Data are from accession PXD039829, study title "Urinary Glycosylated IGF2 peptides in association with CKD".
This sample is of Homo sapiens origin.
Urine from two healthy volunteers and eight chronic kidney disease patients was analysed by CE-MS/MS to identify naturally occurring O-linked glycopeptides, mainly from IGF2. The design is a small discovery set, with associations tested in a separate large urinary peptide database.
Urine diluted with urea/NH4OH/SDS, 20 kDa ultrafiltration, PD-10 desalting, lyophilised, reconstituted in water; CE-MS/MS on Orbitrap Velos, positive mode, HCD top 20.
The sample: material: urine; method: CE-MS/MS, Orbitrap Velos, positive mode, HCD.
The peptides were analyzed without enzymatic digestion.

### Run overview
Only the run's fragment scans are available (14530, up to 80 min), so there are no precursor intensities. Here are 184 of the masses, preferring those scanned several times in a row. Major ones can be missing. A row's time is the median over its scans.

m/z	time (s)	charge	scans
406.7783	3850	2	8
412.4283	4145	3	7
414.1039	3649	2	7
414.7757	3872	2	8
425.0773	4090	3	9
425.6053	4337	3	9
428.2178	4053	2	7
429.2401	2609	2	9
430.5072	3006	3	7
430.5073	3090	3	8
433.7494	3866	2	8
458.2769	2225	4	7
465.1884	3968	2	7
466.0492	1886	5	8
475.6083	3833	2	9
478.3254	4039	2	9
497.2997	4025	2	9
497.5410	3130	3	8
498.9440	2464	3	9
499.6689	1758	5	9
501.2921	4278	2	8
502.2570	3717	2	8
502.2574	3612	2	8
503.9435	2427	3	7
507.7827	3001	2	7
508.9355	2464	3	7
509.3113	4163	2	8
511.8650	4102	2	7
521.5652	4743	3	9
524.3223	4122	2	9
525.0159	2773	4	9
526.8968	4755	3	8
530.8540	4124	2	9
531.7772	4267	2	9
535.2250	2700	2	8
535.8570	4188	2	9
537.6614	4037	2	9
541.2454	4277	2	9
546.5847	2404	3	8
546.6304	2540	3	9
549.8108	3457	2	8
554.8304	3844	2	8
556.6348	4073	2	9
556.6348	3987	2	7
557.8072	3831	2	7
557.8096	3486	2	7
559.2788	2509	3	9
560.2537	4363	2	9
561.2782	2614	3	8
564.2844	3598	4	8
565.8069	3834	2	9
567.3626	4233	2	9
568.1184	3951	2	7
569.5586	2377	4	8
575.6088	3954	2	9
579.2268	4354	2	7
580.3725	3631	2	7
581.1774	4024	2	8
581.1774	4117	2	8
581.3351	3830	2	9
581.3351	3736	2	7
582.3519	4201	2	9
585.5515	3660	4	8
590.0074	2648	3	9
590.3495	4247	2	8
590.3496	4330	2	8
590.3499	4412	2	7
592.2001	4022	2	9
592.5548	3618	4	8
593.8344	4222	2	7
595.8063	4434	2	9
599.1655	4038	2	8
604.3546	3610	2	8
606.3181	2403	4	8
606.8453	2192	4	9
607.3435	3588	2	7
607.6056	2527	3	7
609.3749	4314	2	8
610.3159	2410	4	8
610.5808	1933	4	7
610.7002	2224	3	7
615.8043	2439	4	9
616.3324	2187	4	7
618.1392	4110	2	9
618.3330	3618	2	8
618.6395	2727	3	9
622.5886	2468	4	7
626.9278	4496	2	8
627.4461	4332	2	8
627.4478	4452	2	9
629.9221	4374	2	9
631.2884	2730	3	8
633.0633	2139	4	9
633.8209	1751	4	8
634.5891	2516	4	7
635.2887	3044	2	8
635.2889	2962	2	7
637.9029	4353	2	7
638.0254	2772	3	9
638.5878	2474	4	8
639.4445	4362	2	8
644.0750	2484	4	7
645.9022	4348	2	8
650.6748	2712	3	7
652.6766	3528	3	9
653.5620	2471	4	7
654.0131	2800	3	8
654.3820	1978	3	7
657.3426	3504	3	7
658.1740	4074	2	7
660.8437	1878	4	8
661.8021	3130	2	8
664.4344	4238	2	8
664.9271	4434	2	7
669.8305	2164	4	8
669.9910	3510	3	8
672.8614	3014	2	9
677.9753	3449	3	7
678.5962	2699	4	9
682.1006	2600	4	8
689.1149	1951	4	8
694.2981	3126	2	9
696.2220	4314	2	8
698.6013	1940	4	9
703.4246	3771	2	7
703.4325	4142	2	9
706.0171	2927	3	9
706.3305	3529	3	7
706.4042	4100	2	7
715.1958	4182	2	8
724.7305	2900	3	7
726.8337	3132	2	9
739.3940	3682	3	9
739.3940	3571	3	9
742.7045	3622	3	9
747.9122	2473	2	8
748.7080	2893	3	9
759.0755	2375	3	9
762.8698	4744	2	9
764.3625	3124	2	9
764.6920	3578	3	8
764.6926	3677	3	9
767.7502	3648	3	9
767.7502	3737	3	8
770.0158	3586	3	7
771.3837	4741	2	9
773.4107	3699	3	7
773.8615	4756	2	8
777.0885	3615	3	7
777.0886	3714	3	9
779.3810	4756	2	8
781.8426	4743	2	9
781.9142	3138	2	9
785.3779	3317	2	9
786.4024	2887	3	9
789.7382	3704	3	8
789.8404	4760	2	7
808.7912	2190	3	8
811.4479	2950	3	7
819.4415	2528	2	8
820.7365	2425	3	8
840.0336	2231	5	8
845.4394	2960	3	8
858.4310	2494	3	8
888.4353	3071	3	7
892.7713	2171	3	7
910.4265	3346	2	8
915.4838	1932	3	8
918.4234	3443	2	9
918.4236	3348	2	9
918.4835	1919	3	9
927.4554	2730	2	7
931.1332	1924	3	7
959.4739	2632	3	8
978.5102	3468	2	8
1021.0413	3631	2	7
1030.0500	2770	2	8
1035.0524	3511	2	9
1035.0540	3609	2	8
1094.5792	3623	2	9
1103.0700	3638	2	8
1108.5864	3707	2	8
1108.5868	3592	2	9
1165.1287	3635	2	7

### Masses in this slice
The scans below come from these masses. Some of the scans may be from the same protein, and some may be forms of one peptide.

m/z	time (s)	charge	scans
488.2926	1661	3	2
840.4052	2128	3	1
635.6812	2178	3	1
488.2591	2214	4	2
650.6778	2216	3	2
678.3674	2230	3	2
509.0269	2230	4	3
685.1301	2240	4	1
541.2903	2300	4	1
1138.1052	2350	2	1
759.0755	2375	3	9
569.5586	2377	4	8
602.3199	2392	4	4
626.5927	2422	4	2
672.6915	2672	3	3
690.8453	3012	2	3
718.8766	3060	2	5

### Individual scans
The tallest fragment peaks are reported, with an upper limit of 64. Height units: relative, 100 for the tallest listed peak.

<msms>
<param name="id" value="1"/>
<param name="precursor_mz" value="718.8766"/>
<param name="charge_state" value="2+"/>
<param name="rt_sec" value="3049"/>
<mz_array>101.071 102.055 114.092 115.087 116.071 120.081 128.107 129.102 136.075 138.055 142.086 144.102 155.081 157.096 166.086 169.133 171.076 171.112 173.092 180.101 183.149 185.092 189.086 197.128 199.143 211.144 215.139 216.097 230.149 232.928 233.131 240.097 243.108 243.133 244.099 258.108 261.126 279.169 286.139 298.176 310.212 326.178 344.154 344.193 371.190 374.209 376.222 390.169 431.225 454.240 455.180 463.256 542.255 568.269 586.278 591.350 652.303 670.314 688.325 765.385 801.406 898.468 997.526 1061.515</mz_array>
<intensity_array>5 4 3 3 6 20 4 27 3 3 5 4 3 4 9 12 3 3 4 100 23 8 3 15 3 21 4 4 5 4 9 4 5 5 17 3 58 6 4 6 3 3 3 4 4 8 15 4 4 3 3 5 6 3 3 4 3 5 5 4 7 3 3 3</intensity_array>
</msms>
Assigned peaks:
* 166.086 = y_1+
* 279.169 = y_2+
* 376.222 = y_3+
* 463.256 = y_4+
* 591.350 = y_5+
* 261.126 = b_2+
* 374.209 = b_3+
* 1061.515 = b_9+
* 197.128 = b_2-CH4SO+
* 310.212 = b_3-CH4SO+
* 997.526 = b_9-CH4SO+
* 233.131 = a_2+
* 298.176 = internal-SPL
* 344.154 = internal-QNT
* 344.193 = internal-NTK
* 371.190 = internal-IEQ
* 390.169 = internal-M(ox)IE
* 431.225 = internal-NTKS
* 101.071 = imm Q
* 102.055 = imm E
* 120.081 = imm F
Proposed sequence: LM(ox)IEQNTKSPLF, 99%
Source protein: Alpha-1-antitrypsin (SERPINA1, P01009)

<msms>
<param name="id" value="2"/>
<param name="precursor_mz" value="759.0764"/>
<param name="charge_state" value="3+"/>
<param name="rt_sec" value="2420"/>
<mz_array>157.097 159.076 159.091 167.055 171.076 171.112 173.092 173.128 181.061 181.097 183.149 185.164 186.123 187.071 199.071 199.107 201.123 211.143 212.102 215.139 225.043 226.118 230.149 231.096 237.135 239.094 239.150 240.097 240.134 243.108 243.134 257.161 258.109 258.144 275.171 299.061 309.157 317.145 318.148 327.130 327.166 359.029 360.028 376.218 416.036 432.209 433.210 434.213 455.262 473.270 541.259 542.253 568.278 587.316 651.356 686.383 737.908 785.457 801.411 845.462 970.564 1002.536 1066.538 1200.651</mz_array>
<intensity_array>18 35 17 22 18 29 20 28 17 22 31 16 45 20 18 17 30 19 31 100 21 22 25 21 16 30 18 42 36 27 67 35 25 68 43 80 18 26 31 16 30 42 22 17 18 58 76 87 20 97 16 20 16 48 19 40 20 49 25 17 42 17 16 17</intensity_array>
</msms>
Assigned peaks:
* 275.171 = y_2+
* 376.218 = y_3+
* 473.270 = y_4+
* 587.316 = y_5+
* 686.383 = y_6+
* 785.457 = y_7+
* 970.564 = y_9+
* 737.908 = y_13++
* 845.462 = y_15++
* 243.134 = b_2+
* 801.411 = b_7+
* 257.161 = y_2-H2O+
* 258.144 = y_2-NH3+
* 455.262 = y_4-H2O+
* 568.278 = b_5-H2O+
* 215.139 = a_2+
* 309.157 = internal-PTQ-H2O
* 327.166 = internal-PTQ
Proposed sequence: IEQNTKSPLFM(ox)GKVVNPTQK, 99%
Source protein: Alpha-1-antitrypsin (SERPINA1, P01009)

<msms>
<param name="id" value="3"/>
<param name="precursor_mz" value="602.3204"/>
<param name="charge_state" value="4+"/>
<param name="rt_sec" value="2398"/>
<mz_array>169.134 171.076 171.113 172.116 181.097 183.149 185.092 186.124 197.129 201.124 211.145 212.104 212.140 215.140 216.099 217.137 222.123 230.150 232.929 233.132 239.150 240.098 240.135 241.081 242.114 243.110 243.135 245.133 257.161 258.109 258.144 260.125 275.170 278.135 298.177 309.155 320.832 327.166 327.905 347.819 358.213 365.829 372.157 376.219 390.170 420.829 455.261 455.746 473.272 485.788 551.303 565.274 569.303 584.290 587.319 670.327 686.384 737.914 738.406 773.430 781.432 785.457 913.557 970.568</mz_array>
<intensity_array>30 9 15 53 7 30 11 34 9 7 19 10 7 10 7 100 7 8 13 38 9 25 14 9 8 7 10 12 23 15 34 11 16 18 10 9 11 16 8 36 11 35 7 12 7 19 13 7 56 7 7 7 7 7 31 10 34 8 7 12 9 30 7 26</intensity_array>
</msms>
Assigned peaks:
* 275.170 = y_2+
* 376.219 = y_3+
* 473.272 = y_4+
* 587.319 = y_5+
* 686.384 = y_6+
* 785.457 = y_7+
* 913.557 = y_8+
* 970.568 = y_9+
* 485.788 = y_9++
* 551.303 = y_10++
* 773.430 = y_14++
* 390.170 = b_3+
* 257.161 = y_2-H2O+
* 258.144 = y_2-NH3+
* 358.213 = y_3-H2O+
* 455.261 = y_4-H2O+
* 569.303 = y_5-H2O+
* 197.129 = b_2-CH4SO+
* 372.157 = b_3-H2O+
* 233.132 = a_2+
* 298.177 = internal-SPL
* 309.155 = internal-PTQ-H2O
* 327.166 = internal-PTQ
Proposed sequence: M(ox)IEQNTKSPLFMGKVVNPTQK, 50%; alternatively MIEQNTKSPLFM(ox)GKVVNPTQK, 50%
The fragments leave the site open.
Source protein: Alpha-1-antitrypsin (SERPINA1, P01009)

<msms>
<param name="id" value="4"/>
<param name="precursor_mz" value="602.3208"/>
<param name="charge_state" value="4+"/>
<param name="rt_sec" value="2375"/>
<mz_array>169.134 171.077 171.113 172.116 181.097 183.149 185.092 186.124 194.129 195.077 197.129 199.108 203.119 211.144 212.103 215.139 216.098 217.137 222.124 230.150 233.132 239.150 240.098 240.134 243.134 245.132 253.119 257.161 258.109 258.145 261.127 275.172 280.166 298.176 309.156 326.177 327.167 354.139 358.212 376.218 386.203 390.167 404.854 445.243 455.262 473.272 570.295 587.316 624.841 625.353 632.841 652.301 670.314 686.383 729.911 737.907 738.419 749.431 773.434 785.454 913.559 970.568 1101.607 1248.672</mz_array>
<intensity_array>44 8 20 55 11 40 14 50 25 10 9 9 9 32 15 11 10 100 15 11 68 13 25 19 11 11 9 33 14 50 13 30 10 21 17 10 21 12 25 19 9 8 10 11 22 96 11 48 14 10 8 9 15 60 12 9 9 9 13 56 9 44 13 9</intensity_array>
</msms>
Relative to scan 2, the neutral mass is about 131.05 Da heavier. Recurring here: that scan's y_2+, y_3+, y_4+, y_5+, y_6+, y_7+ and y_9+.
Assigned peaks:
* 275.172 = y_2+
* 376.218 = y_3+
* 473.272 = y_4+
* 587.316 = y_5+
* 686.383 = y_6+
* 785.454 = y_7+
* 970.568 = y_9+
* 1101.607 = y_10+
* 1248.672 = y_11+
* 624.841 = y_11++
* 729.911 = y_13++
* 773.434 = y_14++
* 261.127 = b_2+
* 390.167 = b_3+
* 257.161 = y_2-H2O+
* 258.145 = y_2-NH3+
* 358.212 = y_3-H2O+
* 455.262 = y_4-H2O+
* 570.295 = y_5-NH3+
* 197.129 = b_2-CH4SO+
* 233.132 = a_2+
* 171.113 = internal-PT-CO
* 181.097 = internal-PT-H2O
* 183.149 = internal-PL-CO
* 185.092 = internal-SP
* 186.124 = internal-GK
* 199.108 = internal-PT
* 211.144 = internal-PL
* 212.103 = internal-NP
* 215.139 = internal-IE-CO
* 216.098 = internal-NT
* 230.150 = internal-TK
* 240.098 = internal-EQ-H2O
* 243.134 = internal-IE
* 258.109 = internal-EQ
* 280.166 = internal-SPL-H2O
* 298.176 = internal-SPL
* 309.156 = internal-PTQ-H2O
* 327.167 = internal-PTQ
* 445.243 = internal-SPLF
Proposed sequence: M(ox)IEQNTKSPLFMGKVVNPTQK, 99%
Source protein: Alpha-1-antitrypsin (SERPINA1, P01009)

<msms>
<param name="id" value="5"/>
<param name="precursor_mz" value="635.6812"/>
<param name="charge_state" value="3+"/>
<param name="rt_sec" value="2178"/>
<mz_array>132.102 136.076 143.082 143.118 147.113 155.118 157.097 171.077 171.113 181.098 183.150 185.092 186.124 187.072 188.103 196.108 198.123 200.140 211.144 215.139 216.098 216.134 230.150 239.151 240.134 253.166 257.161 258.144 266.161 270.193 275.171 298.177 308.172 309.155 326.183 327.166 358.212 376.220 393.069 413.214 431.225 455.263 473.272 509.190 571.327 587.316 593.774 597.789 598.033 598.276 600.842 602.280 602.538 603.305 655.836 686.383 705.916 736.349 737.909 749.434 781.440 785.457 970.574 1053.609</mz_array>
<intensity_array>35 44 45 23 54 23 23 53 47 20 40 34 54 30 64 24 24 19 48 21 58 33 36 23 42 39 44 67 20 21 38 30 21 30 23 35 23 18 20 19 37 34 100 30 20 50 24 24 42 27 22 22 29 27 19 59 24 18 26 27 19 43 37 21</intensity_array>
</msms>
Compared with scan 2, the neutral mass is about 370.19 Da lighter. The peaks in common include that scan's y_2+, y_3+, y_4+, y_5+, y_6+, y_7+, y_9+ and y_13++. Shifted by that mass: scan 2's b_7+ to 431.225 (b_4+ here).
Assigned peaks:
* 147.113 = y_1+
* 275.171 = y_2+
* 376.220 = y_3+
* 473.272 = y_4+
* 587.316 = y_5+
* 686.383 = y_6+
* 785.457 = y_7+
* 970.574 = y_9+
* 737.909 = y_13++
* 216.098 = b_2+
* 431.225 = b_4+
* 257.161 = y_2-H2O+
* 258.144 = y_2-NH3+
* 358.212 = y_3-H2O+
* 455.263 = y_4-H2O+
* 1053.609 = y_10-CH4SO+
* 326.183 = b_3-H2O+
* 327.166 = b_3-NH3+
* 413.214 = b_4-H2O+
* 188.103 = a_2+
* 298.177 = internal-SPL
Proposed sequence: NTKSPLFM(ox)GKVVNPTQK, 99%
Source protein: Alpha-1-antitrypsin (SERPINA1, P01009)

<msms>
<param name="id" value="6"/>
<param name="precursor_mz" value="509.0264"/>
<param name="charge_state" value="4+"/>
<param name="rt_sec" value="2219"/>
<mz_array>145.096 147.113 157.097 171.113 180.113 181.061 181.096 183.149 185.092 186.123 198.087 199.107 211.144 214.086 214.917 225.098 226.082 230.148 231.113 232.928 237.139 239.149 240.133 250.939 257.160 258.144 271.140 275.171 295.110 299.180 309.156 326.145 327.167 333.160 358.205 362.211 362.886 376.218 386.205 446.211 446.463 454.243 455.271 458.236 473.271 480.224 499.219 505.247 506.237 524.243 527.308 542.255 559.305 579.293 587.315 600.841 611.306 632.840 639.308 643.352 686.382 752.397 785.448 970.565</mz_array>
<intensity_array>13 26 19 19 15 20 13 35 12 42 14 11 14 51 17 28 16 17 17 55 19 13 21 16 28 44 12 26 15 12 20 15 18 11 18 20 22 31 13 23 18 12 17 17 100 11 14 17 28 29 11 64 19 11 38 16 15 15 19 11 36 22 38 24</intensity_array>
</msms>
Compared with scan 5, this peptide measures about 128.05 Da heavier. Shared peaks include scan 5's y_1+, y_2+, y_3+, y_4+, y_5+, y_6+, y_7+ and y_9+.
Assigned peaks:
* 147.113 = y_1+
* 275.171 = y_2+
* 376.218 = y_3+
* 473.271 = y_4+
* 237.139 = y_4++
* 587.315 = y_5+
* 686.382 = y_6+
* 785.448 = y_7+
* 970.565 = y_9+
* 559.305 = y_10++
* 632.840 = y_11++
* 257.160 = y_2-H2O+
* 258.144 = y_2-NH3+
* 358.205 = y_3-H2O+
* 527.308 = y_10-CH4SO++
* 600.841 = y_11-CH4SO++
* 225.098 = b_2-H2O+
* 226.082 = b_2-NH3+
* 326.145 = b_3-H2O+
* 454.243 = b_4-H2O+
* 542.255 = b_5-NH3+
* 271.140 = b_5-H2O++
* 639.308 = b_6-NH3+
* 752.397 = b_7-NH3+
* 157.097 = internal-SP-CO
* 171.113 = internal-PT-CO
* 181.096 = internal-PT-H2O
* 183.149 = internal-PL-CO
* 185.092 = internal-SP
* 186.123 = internal-GK
* 199.107 = internal-PT
* 211.144 = internal-PL
* 230.148 = internal-TK
* 295.110 = internal-FM(ox)
* 309.156 = internal-PTQ-H2O
* 327.167 = internal-PTQ
* 333.160 = internal-M(ox)GK
* 480.224 = internal-FM(ox)GK
* 505.247 = internal-PLFM(ox)
Proposed sequence: QNTKSPLFM(ox)GKVVNPTQK, 99%
Source protein: Alpha-1-antitrypsin (SERPINA1, P01009)

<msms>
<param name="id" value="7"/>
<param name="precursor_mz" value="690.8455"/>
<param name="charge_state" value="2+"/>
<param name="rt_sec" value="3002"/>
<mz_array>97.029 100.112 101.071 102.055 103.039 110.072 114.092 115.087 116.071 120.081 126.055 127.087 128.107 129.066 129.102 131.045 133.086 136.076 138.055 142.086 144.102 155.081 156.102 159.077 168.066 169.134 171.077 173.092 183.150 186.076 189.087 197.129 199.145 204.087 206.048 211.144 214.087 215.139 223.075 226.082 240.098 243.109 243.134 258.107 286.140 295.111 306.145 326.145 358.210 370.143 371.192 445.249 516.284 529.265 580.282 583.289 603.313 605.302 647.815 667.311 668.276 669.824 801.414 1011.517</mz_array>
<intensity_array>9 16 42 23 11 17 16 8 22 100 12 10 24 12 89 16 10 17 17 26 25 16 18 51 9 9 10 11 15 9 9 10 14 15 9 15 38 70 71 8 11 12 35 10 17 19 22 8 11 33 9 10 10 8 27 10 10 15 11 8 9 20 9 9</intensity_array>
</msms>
Assigned peaks:
* 223.075 = y_2+
* 370.143 = y_3+
* 580.282 = y_5+
* 667.311 = y_6+
* 243.134 = b_2+
* 371.192 = b_3+
* 801.414 = b_7+
* 159.077 = y_2-CH4SO+
* 306.145 = y_3-CH4SO+
* 516.284 = y_5-CH4SO+
* 603.313 = y_6-CH4SO+
* 215.139 = a_2+
* 358.210 = internal-PLF
* 101.071 = imm Q
* 102.055 = imm E
* 120.081 = imm F
Proposed sequence: IEQNTKSPLFM(ox)G, 99%
Source protein: Alpha-1-antitrypsin (SERPINA1, P01009)

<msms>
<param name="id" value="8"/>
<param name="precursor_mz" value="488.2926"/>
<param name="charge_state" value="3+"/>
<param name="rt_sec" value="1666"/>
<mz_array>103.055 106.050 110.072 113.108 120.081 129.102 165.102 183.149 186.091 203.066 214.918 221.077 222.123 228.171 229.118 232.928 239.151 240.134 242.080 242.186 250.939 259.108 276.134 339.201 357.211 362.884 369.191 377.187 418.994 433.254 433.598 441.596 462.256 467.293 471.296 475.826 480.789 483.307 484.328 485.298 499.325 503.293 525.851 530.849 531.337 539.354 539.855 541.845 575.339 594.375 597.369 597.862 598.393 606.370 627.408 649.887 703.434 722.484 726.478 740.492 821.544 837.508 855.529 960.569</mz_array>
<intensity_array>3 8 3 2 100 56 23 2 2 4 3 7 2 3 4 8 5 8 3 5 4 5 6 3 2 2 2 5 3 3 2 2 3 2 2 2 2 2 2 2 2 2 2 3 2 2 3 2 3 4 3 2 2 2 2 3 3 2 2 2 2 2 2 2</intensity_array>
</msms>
Assigned peaks:
* 106.050 = y_1+
* 221.077 = y_2+
* 462.256 = y_4+
* 575.339 = y_5+
* 703.434 = y_6+
* 960.569 = y_8+
* 480.789 = y_8++
* 594.375 = y_10++
* 276.134 = b_2+
* 503.293 = b_4+
* 203.066 = y_2-H2O+
* 649.887 = y_11-NH3++
* 259.108 = b_2-NH3+
* 228.171 = internal-KV
* 229.118 = internal-ID
* 242.186 = internal-KL
* 339.201 = internal-VKE-H2O
* 357.211 = internal-VKE
* 499.325 = internal-KEKL
* 120.081 = imm F
Proposed sequence: FQKVKEKLKIDS, 99%
Source protein: Apolipoprotein C-I (APOC1, P02654)

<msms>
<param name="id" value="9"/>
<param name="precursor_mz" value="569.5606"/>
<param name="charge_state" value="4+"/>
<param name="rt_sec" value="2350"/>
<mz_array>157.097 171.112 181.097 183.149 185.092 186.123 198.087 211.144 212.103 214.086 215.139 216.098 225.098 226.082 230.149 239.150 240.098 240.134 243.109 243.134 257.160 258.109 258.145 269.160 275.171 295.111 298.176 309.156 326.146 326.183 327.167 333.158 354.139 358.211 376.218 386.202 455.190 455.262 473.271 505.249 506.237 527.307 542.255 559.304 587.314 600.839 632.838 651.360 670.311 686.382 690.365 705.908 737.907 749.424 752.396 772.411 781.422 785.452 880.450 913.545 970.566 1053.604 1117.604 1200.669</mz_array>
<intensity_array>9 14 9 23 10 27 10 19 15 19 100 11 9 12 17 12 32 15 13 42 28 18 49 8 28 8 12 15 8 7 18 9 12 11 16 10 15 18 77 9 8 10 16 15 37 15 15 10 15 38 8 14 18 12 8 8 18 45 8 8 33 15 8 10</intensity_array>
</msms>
Same neutral mass as scan 2, at another charge. The peaks in common include that scan's y_2+, y_3+, y_4+, y_5+, y_6+, y_7+, y_9+ and y_13++.
Assigned peaks:
* 275.171 = y_2+
* 376.218 = y_3+
* 473.271 = y_4+
* 587.314 = y_5+
* 686.382 = y_6+
* 785.452 = y_7+
* 913.545 = y_8+
* 970.566 = y_9+
* 1117.604 = y_10+
* 559.304 = y_10++
* 632.838 = y_11++
* 737.907 = y_13++
* 781.422 = y_14++
* 243.134 = b_2+
* 257.160 = y_2-H2O+
* 258.145 = y_2-NH3+
* 358.211 = y_3-H2O+
* 455.262 = y_4-H2O+
* 1053.604 = y_10-CH4SO+
* 527.307 = y_10-CH4SO++
* 1200.669 = y_11-CH4SO+
* 600.839 = y_11-CH4SO++
* 705.908 = y_13-CH4SO++
* 749.424 = y_14-CH4SO++
* 772.411 = y_14-H2O++
* 880.450 = b_8-H2O+
* 215.139 = a_2+
* 157.097 = internal-SP-CO
* 183.149 = internal-PL-CO
* 185.092 = internal-SP
* 186.123 = internal-GK
* 198.087 = internal-NT-H2O
* 211.144 = internal-PL
* 212.103 = internal-NP
* 216.098 = internal-NT
* 230.149 = internal-TK
* 240.098 = internal-EQ-H2O
* 243.109 = internal-QN
* 258.109 = internal-EQ
* 295.111 = internal-FM(ox)
* 298.176 = internal-SPL
* 309.156 = internal-PTQ-H2O
* 327.167 = internal-PTQ
* 333.158 = internal-M(ox)GK
* 505.249 = internal-PLFM(ox)
* 690.365 = internal-PLFM(ox)GK
Proposed sequence: IEQNTKSPLFM(ox)GKVVNPTQK, 99%
Source protein: Alpha-1-antitrypsin (SERPINA1, P01009)

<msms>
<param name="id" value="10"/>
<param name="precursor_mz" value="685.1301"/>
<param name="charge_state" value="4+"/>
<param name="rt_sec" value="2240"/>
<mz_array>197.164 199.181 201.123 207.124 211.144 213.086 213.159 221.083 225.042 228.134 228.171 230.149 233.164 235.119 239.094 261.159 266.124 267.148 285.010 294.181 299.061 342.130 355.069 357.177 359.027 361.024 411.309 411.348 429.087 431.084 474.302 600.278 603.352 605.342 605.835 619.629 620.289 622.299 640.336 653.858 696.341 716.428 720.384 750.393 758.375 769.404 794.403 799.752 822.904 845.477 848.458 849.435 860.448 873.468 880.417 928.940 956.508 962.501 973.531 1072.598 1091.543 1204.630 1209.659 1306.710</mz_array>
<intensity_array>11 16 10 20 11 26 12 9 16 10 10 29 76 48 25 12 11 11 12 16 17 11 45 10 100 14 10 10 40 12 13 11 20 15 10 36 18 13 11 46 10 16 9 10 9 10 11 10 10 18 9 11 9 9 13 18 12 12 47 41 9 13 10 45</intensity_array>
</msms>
Assigned peaks:
* 474.302 = y_4+
* 603.352 = y_5+
* 716.428 = y_6+
* 845.477 = y_7+
* 973.531 = y_8+
* 1072.598 = y_9+
* 1209.659 = y_10+
* 1306.710 = y_11+
* 653.858 = y_11++
* 799.752 = y_21+++
* 228.171 = b_2+
* 956.508 = y_8-NH3+
* 211.144 = b_2-NH3+
* 266.124 = internal-GAH
* 357.177 = internal-QEV
Proposed sequence: KVILGAHQEVNLEPHVQEIEVSRL, 90%
Source protein: Plasminogen (PLG, P00747)

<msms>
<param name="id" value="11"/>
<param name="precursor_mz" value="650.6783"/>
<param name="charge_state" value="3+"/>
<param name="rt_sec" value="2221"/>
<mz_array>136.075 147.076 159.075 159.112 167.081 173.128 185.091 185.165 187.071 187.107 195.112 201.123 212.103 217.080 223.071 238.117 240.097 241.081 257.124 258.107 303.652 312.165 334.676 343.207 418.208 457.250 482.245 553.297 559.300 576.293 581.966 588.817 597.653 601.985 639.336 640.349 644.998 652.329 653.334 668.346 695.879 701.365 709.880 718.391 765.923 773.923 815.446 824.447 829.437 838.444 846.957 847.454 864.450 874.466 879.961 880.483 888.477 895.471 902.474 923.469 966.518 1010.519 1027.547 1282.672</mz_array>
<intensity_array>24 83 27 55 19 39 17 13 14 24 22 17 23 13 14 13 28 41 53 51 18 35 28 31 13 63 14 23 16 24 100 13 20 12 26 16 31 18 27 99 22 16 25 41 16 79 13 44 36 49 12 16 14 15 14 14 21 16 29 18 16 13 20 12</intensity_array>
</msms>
Assigned peaks:
* 147.076 = y_1+
* 1027.547 = y_8+
* 1282.672 = y_11+
* 187.107 = b_2+
* 343.207 = b_3+
* 457.250 = b_4+
* 668.346 = b_6+
* 334.676 = b_6++
* 923.469 = b_9+
* 588.817 = b_11++
* 653.334 = b_12++
* 709.880 = b_13++
* 773.923 = b_14++
* 838.444 = b_15++
* 902.474 = b_16++
* 257.124 = y_2-H2O+
* 258.107 = y_2-NH3+
* 1010.519 = y_8-NH3+
* 418.208 = b_8-NH3++
* 701.365 = b_13-NH3++
* 829.437 = b_15-H2O++
* 159.112 = a_2+
* 640.349 = a_6+
* 895.471 = a_9+
* 644.998 = prec-NH3+++
* 159.075 = internal-SA
* 167.081 = internal-PS-H2O
* 185.091 = internal-PS
* 212.103 = internal-NP
* 482.245 = internal-RNPN
Proposed sequence: SVRNPNPSAPRELKEQQ, 99%
Source protein: Alpha-2-antiplasmin (SERPINF2, P08697)

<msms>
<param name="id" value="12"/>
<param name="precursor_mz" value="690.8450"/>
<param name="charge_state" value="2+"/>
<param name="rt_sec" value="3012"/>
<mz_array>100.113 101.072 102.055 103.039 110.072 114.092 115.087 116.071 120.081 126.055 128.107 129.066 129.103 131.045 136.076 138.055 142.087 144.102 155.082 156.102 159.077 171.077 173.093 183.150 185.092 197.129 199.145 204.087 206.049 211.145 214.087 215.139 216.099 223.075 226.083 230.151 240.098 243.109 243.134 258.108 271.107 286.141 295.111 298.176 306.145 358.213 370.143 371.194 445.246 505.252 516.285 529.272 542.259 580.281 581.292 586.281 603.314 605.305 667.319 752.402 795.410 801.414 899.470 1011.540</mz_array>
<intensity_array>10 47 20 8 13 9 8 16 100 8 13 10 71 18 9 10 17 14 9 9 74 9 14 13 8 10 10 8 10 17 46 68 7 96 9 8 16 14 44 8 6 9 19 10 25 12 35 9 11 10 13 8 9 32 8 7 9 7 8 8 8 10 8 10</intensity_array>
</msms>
The same precursor as scan 7 and at about the same time. The peaks in common include that scan's b_2+, b_3+, b_7+, y_2+, y_3+, y_5+ and y_6+.
Assigned peaks:
* 223.075 = y_2+
* 370.143 = y_3+
* 580.281 = y_5+
* 667.319 = y_6+
* 795.410 = y_7+
* 243.134 = b_2+
* 371.194 = b_3+
* 586.281 = b_5+
* 801.414 = b_7+
* 1011.540 = b_9+
* 159.077 = y_2-CH4SO+
* 306.145 = y_3-CH4SO+
* 516.285 = y_5-CH4SO+
* 603.314 = y_6-CH4SO+
* 215.139 = a_2+
* 298.176 = internal-SPL
* 358.213 = internal-PLF
* 445.246 = internal-SPLF
* 505.252 = internal-PLFM(ox)
* 101.072 = imm Q
* 102.055 = imm E
* 120.081 = imm F
Proposed sequence: IEQNTKSPLFM(ox)G, 99%
Source protein: Alpha-1-antitrypsin (SERPINA1, P01009)

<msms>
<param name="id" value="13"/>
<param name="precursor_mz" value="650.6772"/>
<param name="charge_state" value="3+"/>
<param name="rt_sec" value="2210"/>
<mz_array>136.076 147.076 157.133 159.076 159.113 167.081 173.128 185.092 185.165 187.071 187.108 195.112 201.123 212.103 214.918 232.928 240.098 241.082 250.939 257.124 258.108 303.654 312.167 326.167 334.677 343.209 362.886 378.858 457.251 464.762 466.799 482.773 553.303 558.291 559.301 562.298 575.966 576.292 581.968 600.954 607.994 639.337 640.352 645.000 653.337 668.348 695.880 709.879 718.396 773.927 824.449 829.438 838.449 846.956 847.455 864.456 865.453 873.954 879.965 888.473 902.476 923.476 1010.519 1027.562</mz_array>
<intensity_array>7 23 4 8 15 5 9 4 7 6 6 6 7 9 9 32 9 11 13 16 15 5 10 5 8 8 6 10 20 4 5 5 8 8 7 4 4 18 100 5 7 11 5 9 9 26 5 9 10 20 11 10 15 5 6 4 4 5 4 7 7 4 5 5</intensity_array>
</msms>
Same precursor as scan 11 and at about the same time. Shared peaks include scan 11's b_9+, b_12++, b_13++, b_14++, b_15++, b_16++, y_1+ and y_8+.
Assigned peaks:
* 147.076 = y_1+
* 1027.562 = y_8+
* 187.108 = b_2+
* 343.209 = b_3+
* 457.251 = b_4+
* 668.348 = b_6+
* 334.677 = b_6++
* 923.476 = b_9+
* 653.337 = b_12++
* 709.879 = b_13++
* 773.927 = b_14++
* 838.449 = b_15++
* 902.476 = b_16++
* 257.124 = y_2-H2O+
* 258.108 = y_2-NH3+
* 1010.519 = y_8-NH3+
* 873.954 = y_15-NH3++
* 326.167 = b_6-NH3++
* 829.438 = b_15-H2O++
* 159.113 = a_2+
* 640.352 = a_6+
* 645.000 = prec-NH3+++
Proposed sequence: SVRNPNPSAPRELKEQQ, 99%
Source protein: Alpha-2-antiplasmin (SERPINF2, P08697)

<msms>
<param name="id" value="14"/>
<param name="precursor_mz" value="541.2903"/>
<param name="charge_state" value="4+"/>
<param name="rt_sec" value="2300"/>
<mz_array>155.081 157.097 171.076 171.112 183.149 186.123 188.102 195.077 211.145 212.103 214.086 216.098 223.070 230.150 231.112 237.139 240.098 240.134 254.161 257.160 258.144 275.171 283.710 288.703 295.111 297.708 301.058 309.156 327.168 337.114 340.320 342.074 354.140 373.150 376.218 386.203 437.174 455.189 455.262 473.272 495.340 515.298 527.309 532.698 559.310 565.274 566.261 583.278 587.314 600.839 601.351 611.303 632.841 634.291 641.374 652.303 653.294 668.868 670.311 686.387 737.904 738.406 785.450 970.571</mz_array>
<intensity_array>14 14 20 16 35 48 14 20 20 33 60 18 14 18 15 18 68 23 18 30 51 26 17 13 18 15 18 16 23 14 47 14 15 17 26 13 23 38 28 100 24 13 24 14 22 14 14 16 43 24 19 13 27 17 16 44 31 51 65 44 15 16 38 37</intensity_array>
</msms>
Relative to scan 2, this peptide measures about 113.08 Da lighter. Recurring here: that scan's y_2+, y_3+, y_4+, y_5+, y_6+, y_7+, y_9+ and y_13++.
Assigned peaks:
* 275.171 = y_2+
* 376.218 = y_3+
* 473.272 = y_4+
* 237.139 = y_4++
* 587.314 = y_5+
* 686.387 = y_6+
* 785.450 = y_7+
* 970.571 = y_9+
* 559.310 = y_10++
* 632.841 = y_11++
* 737.904 = y_13++
* 257.160 = y_2-H2O+
* 258.144 = y_2-NH3+
* 455.262 = y_4-H2O+
* 527.309 = y_10-CH4SO++
* 600.839 = y_11-CH4SO++
* 240.098 = b_2-H2O+
* 354.140 = b_3-H2O+
* 455.189 = b_4-H2O+
* 583.278 = b_5-H2O+
* 670.311 = b_6-H2O+
* 183.149 = internal-PL-CO
* 186.123 = internal-GK
* 188.102 = internal-NT-CO
* 211.145 = internal-PL
* 212.103 = internal-NP
* 216.098 = internal-NT
* 230.150 = internal-TK
* 295.111 = internal-FM(ox)
* 309.156 = internal-PTQ-H2O
* 327.168 = internal-PTQ
* 738.406 = y_13++ isotope
Proposed sequence: EQNTKSPLFM(ox)GKVVNPTQK, 90%
Source protein: Alpha-1-antitrypsin (SERPINA1, P01009)

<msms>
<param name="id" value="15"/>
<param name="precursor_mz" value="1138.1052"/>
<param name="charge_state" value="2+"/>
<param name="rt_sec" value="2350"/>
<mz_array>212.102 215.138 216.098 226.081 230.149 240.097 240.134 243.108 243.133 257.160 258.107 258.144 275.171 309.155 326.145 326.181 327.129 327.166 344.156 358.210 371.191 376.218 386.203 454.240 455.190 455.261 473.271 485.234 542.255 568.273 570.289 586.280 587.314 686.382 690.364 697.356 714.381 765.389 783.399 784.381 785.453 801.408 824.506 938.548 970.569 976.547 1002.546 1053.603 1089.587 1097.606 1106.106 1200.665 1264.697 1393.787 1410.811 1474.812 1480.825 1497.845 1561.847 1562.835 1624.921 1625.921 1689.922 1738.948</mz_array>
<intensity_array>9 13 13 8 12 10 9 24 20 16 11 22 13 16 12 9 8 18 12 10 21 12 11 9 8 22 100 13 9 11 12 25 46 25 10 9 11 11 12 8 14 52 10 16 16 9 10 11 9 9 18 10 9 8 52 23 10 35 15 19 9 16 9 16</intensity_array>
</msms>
The same neutral mass as scan 2, at another charge. Shared peaks include scan 2's b_7+, y_2+, y_3+, y_4+, y_5+, y_6+, y_7+ and y_9+.
Assigned peaks:
* 275.171 = y_2+
* 376.218 = y_3+
* 473.271 = y_4+
* 587.314 = y_5+
* 686.382 = y_6+
* 785.453 = y_7+
* 970.569 = y_9+
* 1474.812 = y_13+
* 1561.847 = y_14+
* 1689.922 = y_15+
* 243.133 = b_2+
* 371.191 = b_3+
* 485.234 = b_4+
* 586.280 = b_5+
* 714.381 = b_6+
* 801.408 = b_7+
* 257.160 = y_2-H2O+
* 258.144 = y_2-NH3+
* 358.210 = y_3-H2O+
* 455.261 = y_4-H2O+
* 570.289 = y_5-NH3+
* 1053.603 = y_10-CH4SO+
* 1200.665 = y_11-CH4SO+
* 1410.811 = y_13-CH4SO+
* 1497.845 = y_14-CH4SO+
* 568.273 = b_5-H2O+
* 697.356 = b_6-NH3+
* 783.399 = b_7-H2O+
* 784.381 = b_7-NH3+
* 1738.948 = b_16-CH4SO+
* 215.138 = a_2+
* 1106.106 = prec-CH4SO++
* 212.102 = internal-NP
* 216.098 = internal-NT
* 230.149 = internal-TK
* 240.097 = internal-EQ-H2O
* 243.108 = internal-QN
* 258.107 = internal-EQ
* 309.155 = internal-PTQ-H2O
* 326.145 = internal-QNT-H2O
* 327.166 = internal-PTQ
* 344.156 = internal-QNT
* 690.364 = internal-PLFM(ox)GK
Proposed sequence: IEQNTKSPLFM(ox)GKVVNPTQK, 99%
Source protein: Alpha-1-antitrypsin (SERPINA1, P01009)

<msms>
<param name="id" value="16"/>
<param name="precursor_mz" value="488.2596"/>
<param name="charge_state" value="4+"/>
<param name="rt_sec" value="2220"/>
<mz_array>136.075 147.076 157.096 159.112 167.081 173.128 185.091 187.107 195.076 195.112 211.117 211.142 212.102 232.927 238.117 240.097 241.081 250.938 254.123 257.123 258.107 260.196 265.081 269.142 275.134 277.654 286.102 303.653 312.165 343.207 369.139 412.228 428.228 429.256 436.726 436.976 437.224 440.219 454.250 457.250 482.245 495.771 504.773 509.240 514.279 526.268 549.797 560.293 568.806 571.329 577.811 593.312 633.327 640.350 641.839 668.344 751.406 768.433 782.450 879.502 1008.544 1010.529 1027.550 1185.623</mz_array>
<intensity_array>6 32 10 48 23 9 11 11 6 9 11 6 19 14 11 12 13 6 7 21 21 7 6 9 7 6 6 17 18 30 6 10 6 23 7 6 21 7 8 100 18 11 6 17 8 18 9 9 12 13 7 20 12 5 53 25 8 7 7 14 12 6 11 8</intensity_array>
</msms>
Same neutral mass as scan 13, at another charge and at about the same time. Recurring here: that scan's b_2+, b_3+, b_4+, b_6+, y_1+ and y_8+.
Assigned peaks:
* 147.076 = y_1+
* 275.134 = y_2+
* 1027.550 = y_8+
* 514.279 = y_8++
* 549.797 = y_9++
* 1185.623 = y_10+
* 593.312 = y_10++
* 641.839 = y_11++
* 428.228 = y_11+++
* 187.107 = b_2+
* 343.207 = b_3+
* 457.250 = b_4+
* 277.654 = b_5++
* 668.344 = b_6+
* 257.123 = y_2-H2O+
* 258.107 = y_2-NH3+
* 1010.529 = y_8-NH3+
* 633.327 = y_11-NH3++
* 269.142 = b_5-NH3++
* 159.112 = a_2+
* 429.256 = a_4+
* 640.350 = a_6+
* 157.096 = internal-PS-CO
* 167.081 = internal-PS-H2O
* 185.091 = internal-PS
* 212.102 = internal-NP
* 412.228 = internal-SAPR
* 482.245 = internal-RNPN
Proposed sequence: SVRNPNPSAPRELKEQQ, 99%
Source protein: Alpha-2-antiplasmin (SERPINF2, P08697)

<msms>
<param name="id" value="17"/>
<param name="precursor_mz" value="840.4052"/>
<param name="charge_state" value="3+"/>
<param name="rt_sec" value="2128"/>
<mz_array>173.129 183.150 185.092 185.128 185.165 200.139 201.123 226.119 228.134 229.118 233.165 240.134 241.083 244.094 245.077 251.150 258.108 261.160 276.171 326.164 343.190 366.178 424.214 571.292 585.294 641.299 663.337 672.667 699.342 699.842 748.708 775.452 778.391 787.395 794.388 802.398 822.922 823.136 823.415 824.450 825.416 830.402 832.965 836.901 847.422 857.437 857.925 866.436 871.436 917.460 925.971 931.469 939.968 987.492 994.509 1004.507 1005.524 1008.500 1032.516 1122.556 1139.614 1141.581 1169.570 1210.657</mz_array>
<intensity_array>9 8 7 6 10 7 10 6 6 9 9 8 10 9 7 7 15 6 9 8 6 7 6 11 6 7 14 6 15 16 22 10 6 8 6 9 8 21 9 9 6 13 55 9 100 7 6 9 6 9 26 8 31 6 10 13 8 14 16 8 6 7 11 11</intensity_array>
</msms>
Assigned peaks:
* 641.299 = y_5+
* 836.901 = y_14++
* 343.190 = b_2+
* 229.118 = b_3++
* 847.422 = b_6+
* 424.214 = b_6++
* 822.922 = b_13++
* 866.436 = b_14++
* 939.968 = b_15++
* 1008.500 = b_16++
* 1122.556 = b_18++
* 258.108 = y_2-H2O+
* 326.164 = b_2-NH3+
* 830.402 = b_6-NH3+
* 857.437 = b_14-H2O++
* 857.925 = b_14-NH3++
* 931.469 = b_15-NH3++
* 366.178 = internal-HLD
Proposed sequence: WRNKFDPSLTQRDSFHLDEQ, 90%
Source protein: Alpha-2-antiplasmin (SERPINF2, P08697)

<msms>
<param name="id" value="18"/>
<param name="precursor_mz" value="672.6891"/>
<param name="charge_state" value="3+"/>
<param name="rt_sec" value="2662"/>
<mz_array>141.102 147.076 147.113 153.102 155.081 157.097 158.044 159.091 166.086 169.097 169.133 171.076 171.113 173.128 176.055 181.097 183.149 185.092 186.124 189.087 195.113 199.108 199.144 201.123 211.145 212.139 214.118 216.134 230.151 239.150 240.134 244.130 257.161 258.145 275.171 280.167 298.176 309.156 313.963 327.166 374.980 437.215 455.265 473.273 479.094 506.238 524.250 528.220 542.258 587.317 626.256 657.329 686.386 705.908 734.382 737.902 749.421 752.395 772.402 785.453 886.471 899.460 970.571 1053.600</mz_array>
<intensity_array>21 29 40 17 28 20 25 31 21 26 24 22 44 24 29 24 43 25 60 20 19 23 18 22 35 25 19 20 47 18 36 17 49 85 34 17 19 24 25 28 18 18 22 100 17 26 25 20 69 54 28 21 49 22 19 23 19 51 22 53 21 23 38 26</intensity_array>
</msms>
Against scan 6, the neutral mass is about 17.03 Da lighter. Shared peaks include that scan's y_1+, y_2+, y_4+, y_5+, y_6+, y_7+ and y_9+.
Assigned peaks:
* 147.113 = y_1+
* 275.171 = y_2+
* 473.273 = y_4+
* 587.317 = y_5+
* 686.386 = y_6+
* 785.453 = y_7+
* 970.571 = y_9+
* 737.902 = y_13++
* 542.258 = b_5+
* 752.395 = b_7+
* 899.460 = b_8+
* 772.402 = b_14++
* 257.161 = y_2-H2O+
* 258.145 = y_2-NH3+
* 455.265 = y_4-H2O+
* 1053.600 = y_10-CH4SO+
* 705.908 = y_13-CH4SO++
* 437.215 = b_4-H2O+
* 524.250 = b_5-H2O+
* 734.382 = b_7-H2O+
* 657.329 = b_12-NH3++
* 280.167 = internal-SPL-H2O
* 298.176 = internal-SPL
* 309.156 = internal-PTQ-H2O
* 327.166 = internal-PTQ
Proposed sequence: (pyro)-QNTKSPLFM(ox)GKVVNPTQK, 99%
Source protein: Alpha-1-antitrypsin (SERPINA1, P01009)

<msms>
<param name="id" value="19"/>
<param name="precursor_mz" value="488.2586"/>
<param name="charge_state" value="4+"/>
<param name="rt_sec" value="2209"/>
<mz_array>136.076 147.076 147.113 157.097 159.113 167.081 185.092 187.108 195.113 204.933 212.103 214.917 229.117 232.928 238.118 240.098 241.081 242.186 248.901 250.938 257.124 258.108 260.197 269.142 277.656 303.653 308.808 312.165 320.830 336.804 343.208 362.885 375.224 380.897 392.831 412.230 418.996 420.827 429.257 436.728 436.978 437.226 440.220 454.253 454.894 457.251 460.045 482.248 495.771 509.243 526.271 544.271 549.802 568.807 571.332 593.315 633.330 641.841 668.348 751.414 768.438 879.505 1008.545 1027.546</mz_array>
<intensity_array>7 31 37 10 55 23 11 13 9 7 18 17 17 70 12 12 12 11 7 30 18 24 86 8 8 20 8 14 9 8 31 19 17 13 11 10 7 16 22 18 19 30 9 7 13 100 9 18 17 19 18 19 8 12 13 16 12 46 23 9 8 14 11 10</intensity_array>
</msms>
The same precursor as scan 16 and at about the same time. The peaks in common include that scan's b_4+, b_5++, b_6+, y_1+, y_8+, y_9++, y_10++ and y_11++.
Assigned peaks:
* 147.076 = y_1+
* 1027.546 = y_8+
* 549.802 = y_9++
* 593.315 = y_10++
* 641.841 = y_11++
* 187.108 = b_2+
* 343.208 = b_3+
* 457.251 = b_4+
* 277.656 = b_5++
* 668.348 = b_6+
* 257.124 = y_2-H2O+
* 258.108 = y_2-NH3+
* 633.330 = y_11-NH3++
* 440.220 = b_4-NH3+
* 269.142 = b_5-NH3++
* 159.113 = a_2+
* 429.257 = a_4+
* 412.230 = internal-SAPR
* 482.248 = internal-RNPN
Proposed sequence: SVRNPNPSAPRELKEQQ, 99%
Source protein: Alpha-2-antiplasmin (SERPINF2, P08697)

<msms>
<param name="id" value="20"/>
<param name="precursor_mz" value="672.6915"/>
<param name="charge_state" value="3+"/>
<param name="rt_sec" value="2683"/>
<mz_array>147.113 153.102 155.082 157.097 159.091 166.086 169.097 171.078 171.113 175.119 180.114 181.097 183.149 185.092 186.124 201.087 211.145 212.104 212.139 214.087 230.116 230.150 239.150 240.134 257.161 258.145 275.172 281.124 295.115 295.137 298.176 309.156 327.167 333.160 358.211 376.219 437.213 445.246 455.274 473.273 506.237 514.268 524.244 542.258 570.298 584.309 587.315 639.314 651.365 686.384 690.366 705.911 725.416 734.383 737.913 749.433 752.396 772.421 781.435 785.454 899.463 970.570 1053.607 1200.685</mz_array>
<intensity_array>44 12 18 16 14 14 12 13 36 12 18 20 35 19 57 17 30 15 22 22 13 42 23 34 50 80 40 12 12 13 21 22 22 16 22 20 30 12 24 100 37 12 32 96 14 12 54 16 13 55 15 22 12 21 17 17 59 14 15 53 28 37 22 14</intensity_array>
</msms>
The same precursor as scan 18 and at about the same time. The peaks in common include scan 18's y_1+, y_2+, y_4+, y_5+, y_6+, y_7+, y_9+ and y_13++.
Assigned peaks:
* 147.113 = y_1+
* 275.172 = y_2+
* 376.219 = y_3+
* 473.273 = y_4+
* 587.315 = y_5+
* 686.384 = y_6+
* 785.454 = y_7+
* 970.570 = y_9+
* 737.913 = y_13++
* 542.258 = b_5+
* 639.314 = b_6+
* 752.396 = b_7+
* 899.463 = b_8+
* 257.161 = y_2-H2O+
* 258.145 = y_2-NH3+
* 358.211 = y_3-H2O+
* 1053.607 = y_10-CH4SO+
* 705.911 = y_13-CH4SO++
* 772.421 = y_14-H2O++
* 437.213 = b_4-H2O+
* 524.244 = b_5-H2O+
* 734.383 = b_7-H2O+
* 157.097 = internal-SP-CO
* 183.149 = internal-PL-CO
* 185.092 = internal-SP
* 186.124 = internal-GK
* 211.145 = internal-PL
* 212.104 = internal-NP
* 212.139 = internal-TK-H2O
* 230.116 = internal-TQ
* 230.150 = internal-TK
* 298.176 = internal-SPL
* 309.156 = internal-PTQ-H2O
* 327.167 = internal-PTQ
* 333.160 = internal-M(ox)GK
* 445.246 = internal-SPLF
* 690.366 = internal-PLFM(ox)GK
Proposed sequence: (pyro)-QNTKSPLFM(ox)GKVVNPTQK, 99%
Source protein: Alpha-1-antitrypsin (SERPINA1, P01009)

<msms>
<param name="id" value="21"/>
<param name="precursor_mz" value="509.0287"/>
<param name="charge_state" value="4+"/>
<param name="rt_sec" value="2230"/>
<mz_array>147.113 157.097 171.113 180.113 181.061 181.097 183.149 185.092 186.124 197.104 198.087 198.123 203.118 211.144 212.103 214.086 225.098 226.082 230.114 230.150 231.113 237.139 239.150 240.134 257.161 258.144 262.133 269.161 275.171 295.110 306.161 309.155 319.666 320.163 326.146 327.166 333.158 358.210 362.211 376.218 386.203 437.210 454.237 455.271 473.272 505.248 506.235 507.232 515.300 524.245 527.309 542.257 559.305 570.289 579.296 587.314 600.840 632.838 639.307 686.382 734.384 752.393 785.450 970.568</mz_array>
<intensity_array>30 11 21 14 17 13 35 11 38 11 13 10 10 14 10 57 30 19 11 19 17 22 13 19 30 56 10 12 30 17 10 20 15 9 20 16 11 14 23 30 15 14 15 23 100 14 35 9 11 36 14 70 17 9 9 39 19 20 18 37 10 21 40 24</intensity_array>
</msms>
The same precursor as scan 6 and at about the same time. Recurring here: scan 6's y_4+, y_4++, y_5+, y_6+, y_7+, y_9+, y_10++ and y_11++.
Assigned peaks:
* 147.113 = y_1+
* 275.171 = y_2+
* 376.218 = y_3+
* 473.272 = y_4+
* 237.139 = y_4++
* 587.314 = y_5+
* 686.382 = y_6+
* 785.450 = y_7+
* 970.568 = y_9+
* 559.305 = y_10++
* 632.838 = y_11++
* 257.161 = y_2-H2O+
* 258.144 = y_2-NH3+
* 358.210 = y_3-H2O+
* 570.289 = y_5-NH3+
* 527.309 = y_10-CH4SO++
* 600.840 = y_11-CH4SO++
* 225.098 = b_2-H2O+
* 226.082 = b_2-NH3+
* 326.146 = b_3-H2O+
* 454.237 = b_4-H2O+
* 542.257 = b_5-NH3+
* 639.307 = b_6-NH3+
* 319.666 = b_6-H2O++
* 752.393 = b_7-NH3+
* 157.097 = internal-SP-CO
* 183.149 = internal-PL-CO
* 185.092 = internal-SP
* 186.124 = internal-GK
* 211.144 = internal-PL
* 212.103 = internal-NP
* 230.114 = internal-TQ
* 230.150 = internal-TK
* 295.110 = internal-FM(ox)
* 309.155 = internal-PTQ-H2O
* 327.166 = internal-PTQ
* 333.158 = internal-M(ox)GK
* 505.248 = internal-PLFM(ox)
Proposed sequence: QNTKSPLFM(ox)GKVVNPTQK, 99%
Source protein: Alpha-1-antitrypsin (SERPINA1, P01009)

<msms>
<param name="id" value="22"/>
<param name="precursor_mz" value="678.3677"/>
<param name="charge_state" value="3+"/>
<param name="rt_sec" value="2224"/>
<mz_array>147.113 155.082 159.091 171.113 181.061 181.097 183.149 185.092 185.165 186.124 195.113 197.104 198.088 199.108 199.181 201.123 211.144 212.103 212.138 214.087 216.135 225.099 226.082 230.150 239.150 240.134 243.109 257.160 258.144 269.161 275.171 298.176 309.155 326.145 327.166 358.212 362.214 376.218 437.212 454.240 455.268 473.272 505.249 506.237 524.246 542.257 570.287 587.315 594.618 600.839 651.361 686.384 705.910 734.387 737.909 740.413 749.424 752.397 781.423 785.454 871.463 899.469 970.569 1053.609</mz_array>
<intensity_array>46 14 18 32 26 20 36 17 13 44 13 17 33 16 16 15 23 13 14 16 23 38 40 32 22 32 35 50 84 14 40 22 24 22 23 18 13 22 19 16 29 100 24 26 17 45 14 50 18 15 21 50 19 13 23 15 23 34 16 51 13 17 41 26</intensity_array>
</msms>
The same neutral mass as scan 21, in a different charge state and at about the same time. Shared peaks include that scan's y_1+, y_2+, y_3+, y_4+, y_5+, y_6+, y_7+ and y_9+.
Assigned peaks:
* 147.113 = y_1+
* 275.171 = y_2+
* 376.218 = y_3+
* 473.272 = y_4+
* 587.315 = y_5+
* 686.384 = y_6+
* 785.454 = y_7+
* 970.569 = y_9+
* 737.909 = y_13++
* 781.423 = y_14++
* 243.109 = b_2+
* 257.160 = y_2-H2O+
* 258.144 = y_2-NH3+
* 358.212 = y_3-H2O+
* 570.287 = y_5-NH3+
* 1053.609 = y_10-CH4SO+
* 705.910 = y_13-CH4SO++
* 749.424 = y_14-CH4SO++
* 225.099 = b_2-H2O+
* 226.082 = b_2-NH3+
* 326.145 = b_3-H2O+
* 454.240 = b_4-H2O+
* 542.257 = b_5-NH3+
* 752.397 = b_7-NH3+
* 899.469 = b_8-NH3+
* 171.113 = internal-PT-CO
* 181.097 = internal-PT-H2O
* 183.149 = internal-PL-CO
* 185.092 = internal-SP
* 186.124 = internal-GK
* 199.108 = internal-PT
* 211.144 = internal-PL
* 212.103 = internal-NP
* 212.138 = internal-TK-H2O
* 216.135 = internal-KS
* 230.150 = internal-TK
* 298.176 = internal-SPL
* 309.155 = internal-PTQ-H2O
* 327.166 = internal-PTQ
* 505.249 = internal-PLFM(ox)
Proposed sequence: QNTKSPLFM(ox)GKVVNPTQK, 99%
Source protein: Alpha-1-antitrypsin (SERPINA1, P01009)

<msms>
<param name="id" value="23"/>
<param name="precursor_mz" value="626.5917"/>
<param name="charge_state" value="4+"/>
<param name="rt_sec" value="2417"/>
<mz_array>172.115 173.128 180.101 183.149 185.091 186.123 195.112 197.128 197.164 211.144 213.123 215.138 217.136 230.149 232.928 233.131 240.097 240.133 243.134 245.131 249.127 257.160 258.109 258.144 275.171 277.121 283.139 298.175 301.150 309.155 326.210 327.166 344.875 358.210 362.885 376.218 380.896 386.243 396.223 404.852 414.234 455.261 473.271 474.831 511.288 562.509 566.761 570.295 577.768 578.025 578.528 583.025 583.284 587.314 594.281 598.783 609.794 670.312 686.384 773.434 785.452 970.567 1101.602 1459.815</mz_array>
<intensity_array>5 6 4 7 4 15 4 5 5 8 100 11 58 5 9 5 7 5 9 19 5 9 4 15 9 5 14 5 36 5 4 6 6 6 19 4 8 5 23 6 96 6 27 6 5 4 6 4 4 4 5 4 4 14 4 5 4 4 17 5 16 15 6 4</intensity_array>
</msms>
Compared with scan 4, the neutral mass is about 97.08 Da heavier. Shared peaks include that scan's y_3+, y_4+, y_5+, y_6+, y_7+, y_9+, y_10+ and y_14++. Moved by the same mass: that scan's b_2+ to 358.210 (b_3+ here).
Assigned peaks:
* 275.171 = y_2+
* 376.218 = y_3+
* 473.271 = y_4+
* 587.314 = y_5+
* 686.384 = y_6+
* 785.452 = y_7+
* 970.567 = y_9+
* 1101.602 = y_10+
* 773.434 = y_14++
* 245.131 = b_2+
* 358.210 = b_3+
* 257.160 = y_2-H2O+
* 258.144 = y_2-NH3+
* 180.101 = y_3-NH3++
* 455.261 = y_4-H2O+
* 570.295 = y_5-NH3+
* 217.136 = a_2+
* 298.175 = internal-SPL
* 309.155 = internal-PTQ-H2O
* 327.166 = internal-PTQ
* 414.234 = internal-TKSP
Proposed sequence: LMIEQNTKSPLFMGKVVNPTQK, 99%
Source protein: Alpha-1-antitrypsin (SERPINA1, P01009)

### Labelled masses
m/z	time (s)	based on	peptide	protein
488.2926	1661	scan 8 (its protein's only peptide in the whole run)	FQKVKEKLKIDS	APOC1 (rests on one peptide)
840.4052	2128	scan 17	WRNKFDPSLTQRDSFHLDEQ	SERPINF2
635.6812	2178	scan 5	NTKSPLFM(ox)GKVVNPTQK	SERPINA1
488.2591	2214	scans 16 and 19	SVRNPNPSAPRELKEQQ	SERPINF2
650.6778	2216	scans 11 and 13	SVRNPNPSAPRELKEQQ	SERPINF2
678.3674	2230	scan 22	QNTKSPLFM(ox)GKVVNPTQK	SERPINA1
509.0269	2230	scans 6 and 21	QNTKSPLFM(ox)GKVVNPTQK	SERPINA1
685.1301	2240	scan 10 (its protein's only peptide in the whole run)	KVILGAHQEVNLEPHVQEIEVSRL	PLG (rests on one peptide)
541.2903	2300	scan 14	EQNTKSPLFM(ox)GKVVNPTQK	SERPINA1
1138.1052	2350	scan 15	IEQNTKSPLFM(ox)GKVVNPTQK	SERPINA1
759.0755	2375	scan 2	IEQNTKSPLFM(ox)GKVVNPTQK	SERPINA1
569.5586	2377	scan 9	IEQNTKSPLFM(ox)GKVVNPTQK	SERPINA1
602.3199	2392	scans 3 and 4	M(ox)IEQNTKSPLFMGKVVNPTQK	SERPINA1
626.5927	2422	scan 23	LMIEQNTKSPLFMGKVVNPTQK	SERPINA1
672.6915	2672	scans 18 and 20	(pyro)-QNTKSPLFM(ox)GKVVNPTQK	SERPINA1
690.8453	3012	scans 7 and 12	IEQNTKSPLFM(ox)G	SERPINA1
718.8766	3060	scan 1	LM(ox)IEQNTKSPLF	SERPINA1

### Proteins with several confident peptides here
- Scans 1, 2, 3, 4, 5, 6, 7, 9, 12, 14, 15, 18, 20, 21, 22 and 23: 8 peptides of Alpha-1-antitrypsin (SERPINA1, P01009). These scans cover residues 397-418 of its 418 residues.
- Scans 11, 13, 16, 17 and 19: 2 peptides of Alpha-2-antiplasmin (SERPINF2, P08697). These scans cover residues 241-260 and 432-448 of its 491 residues.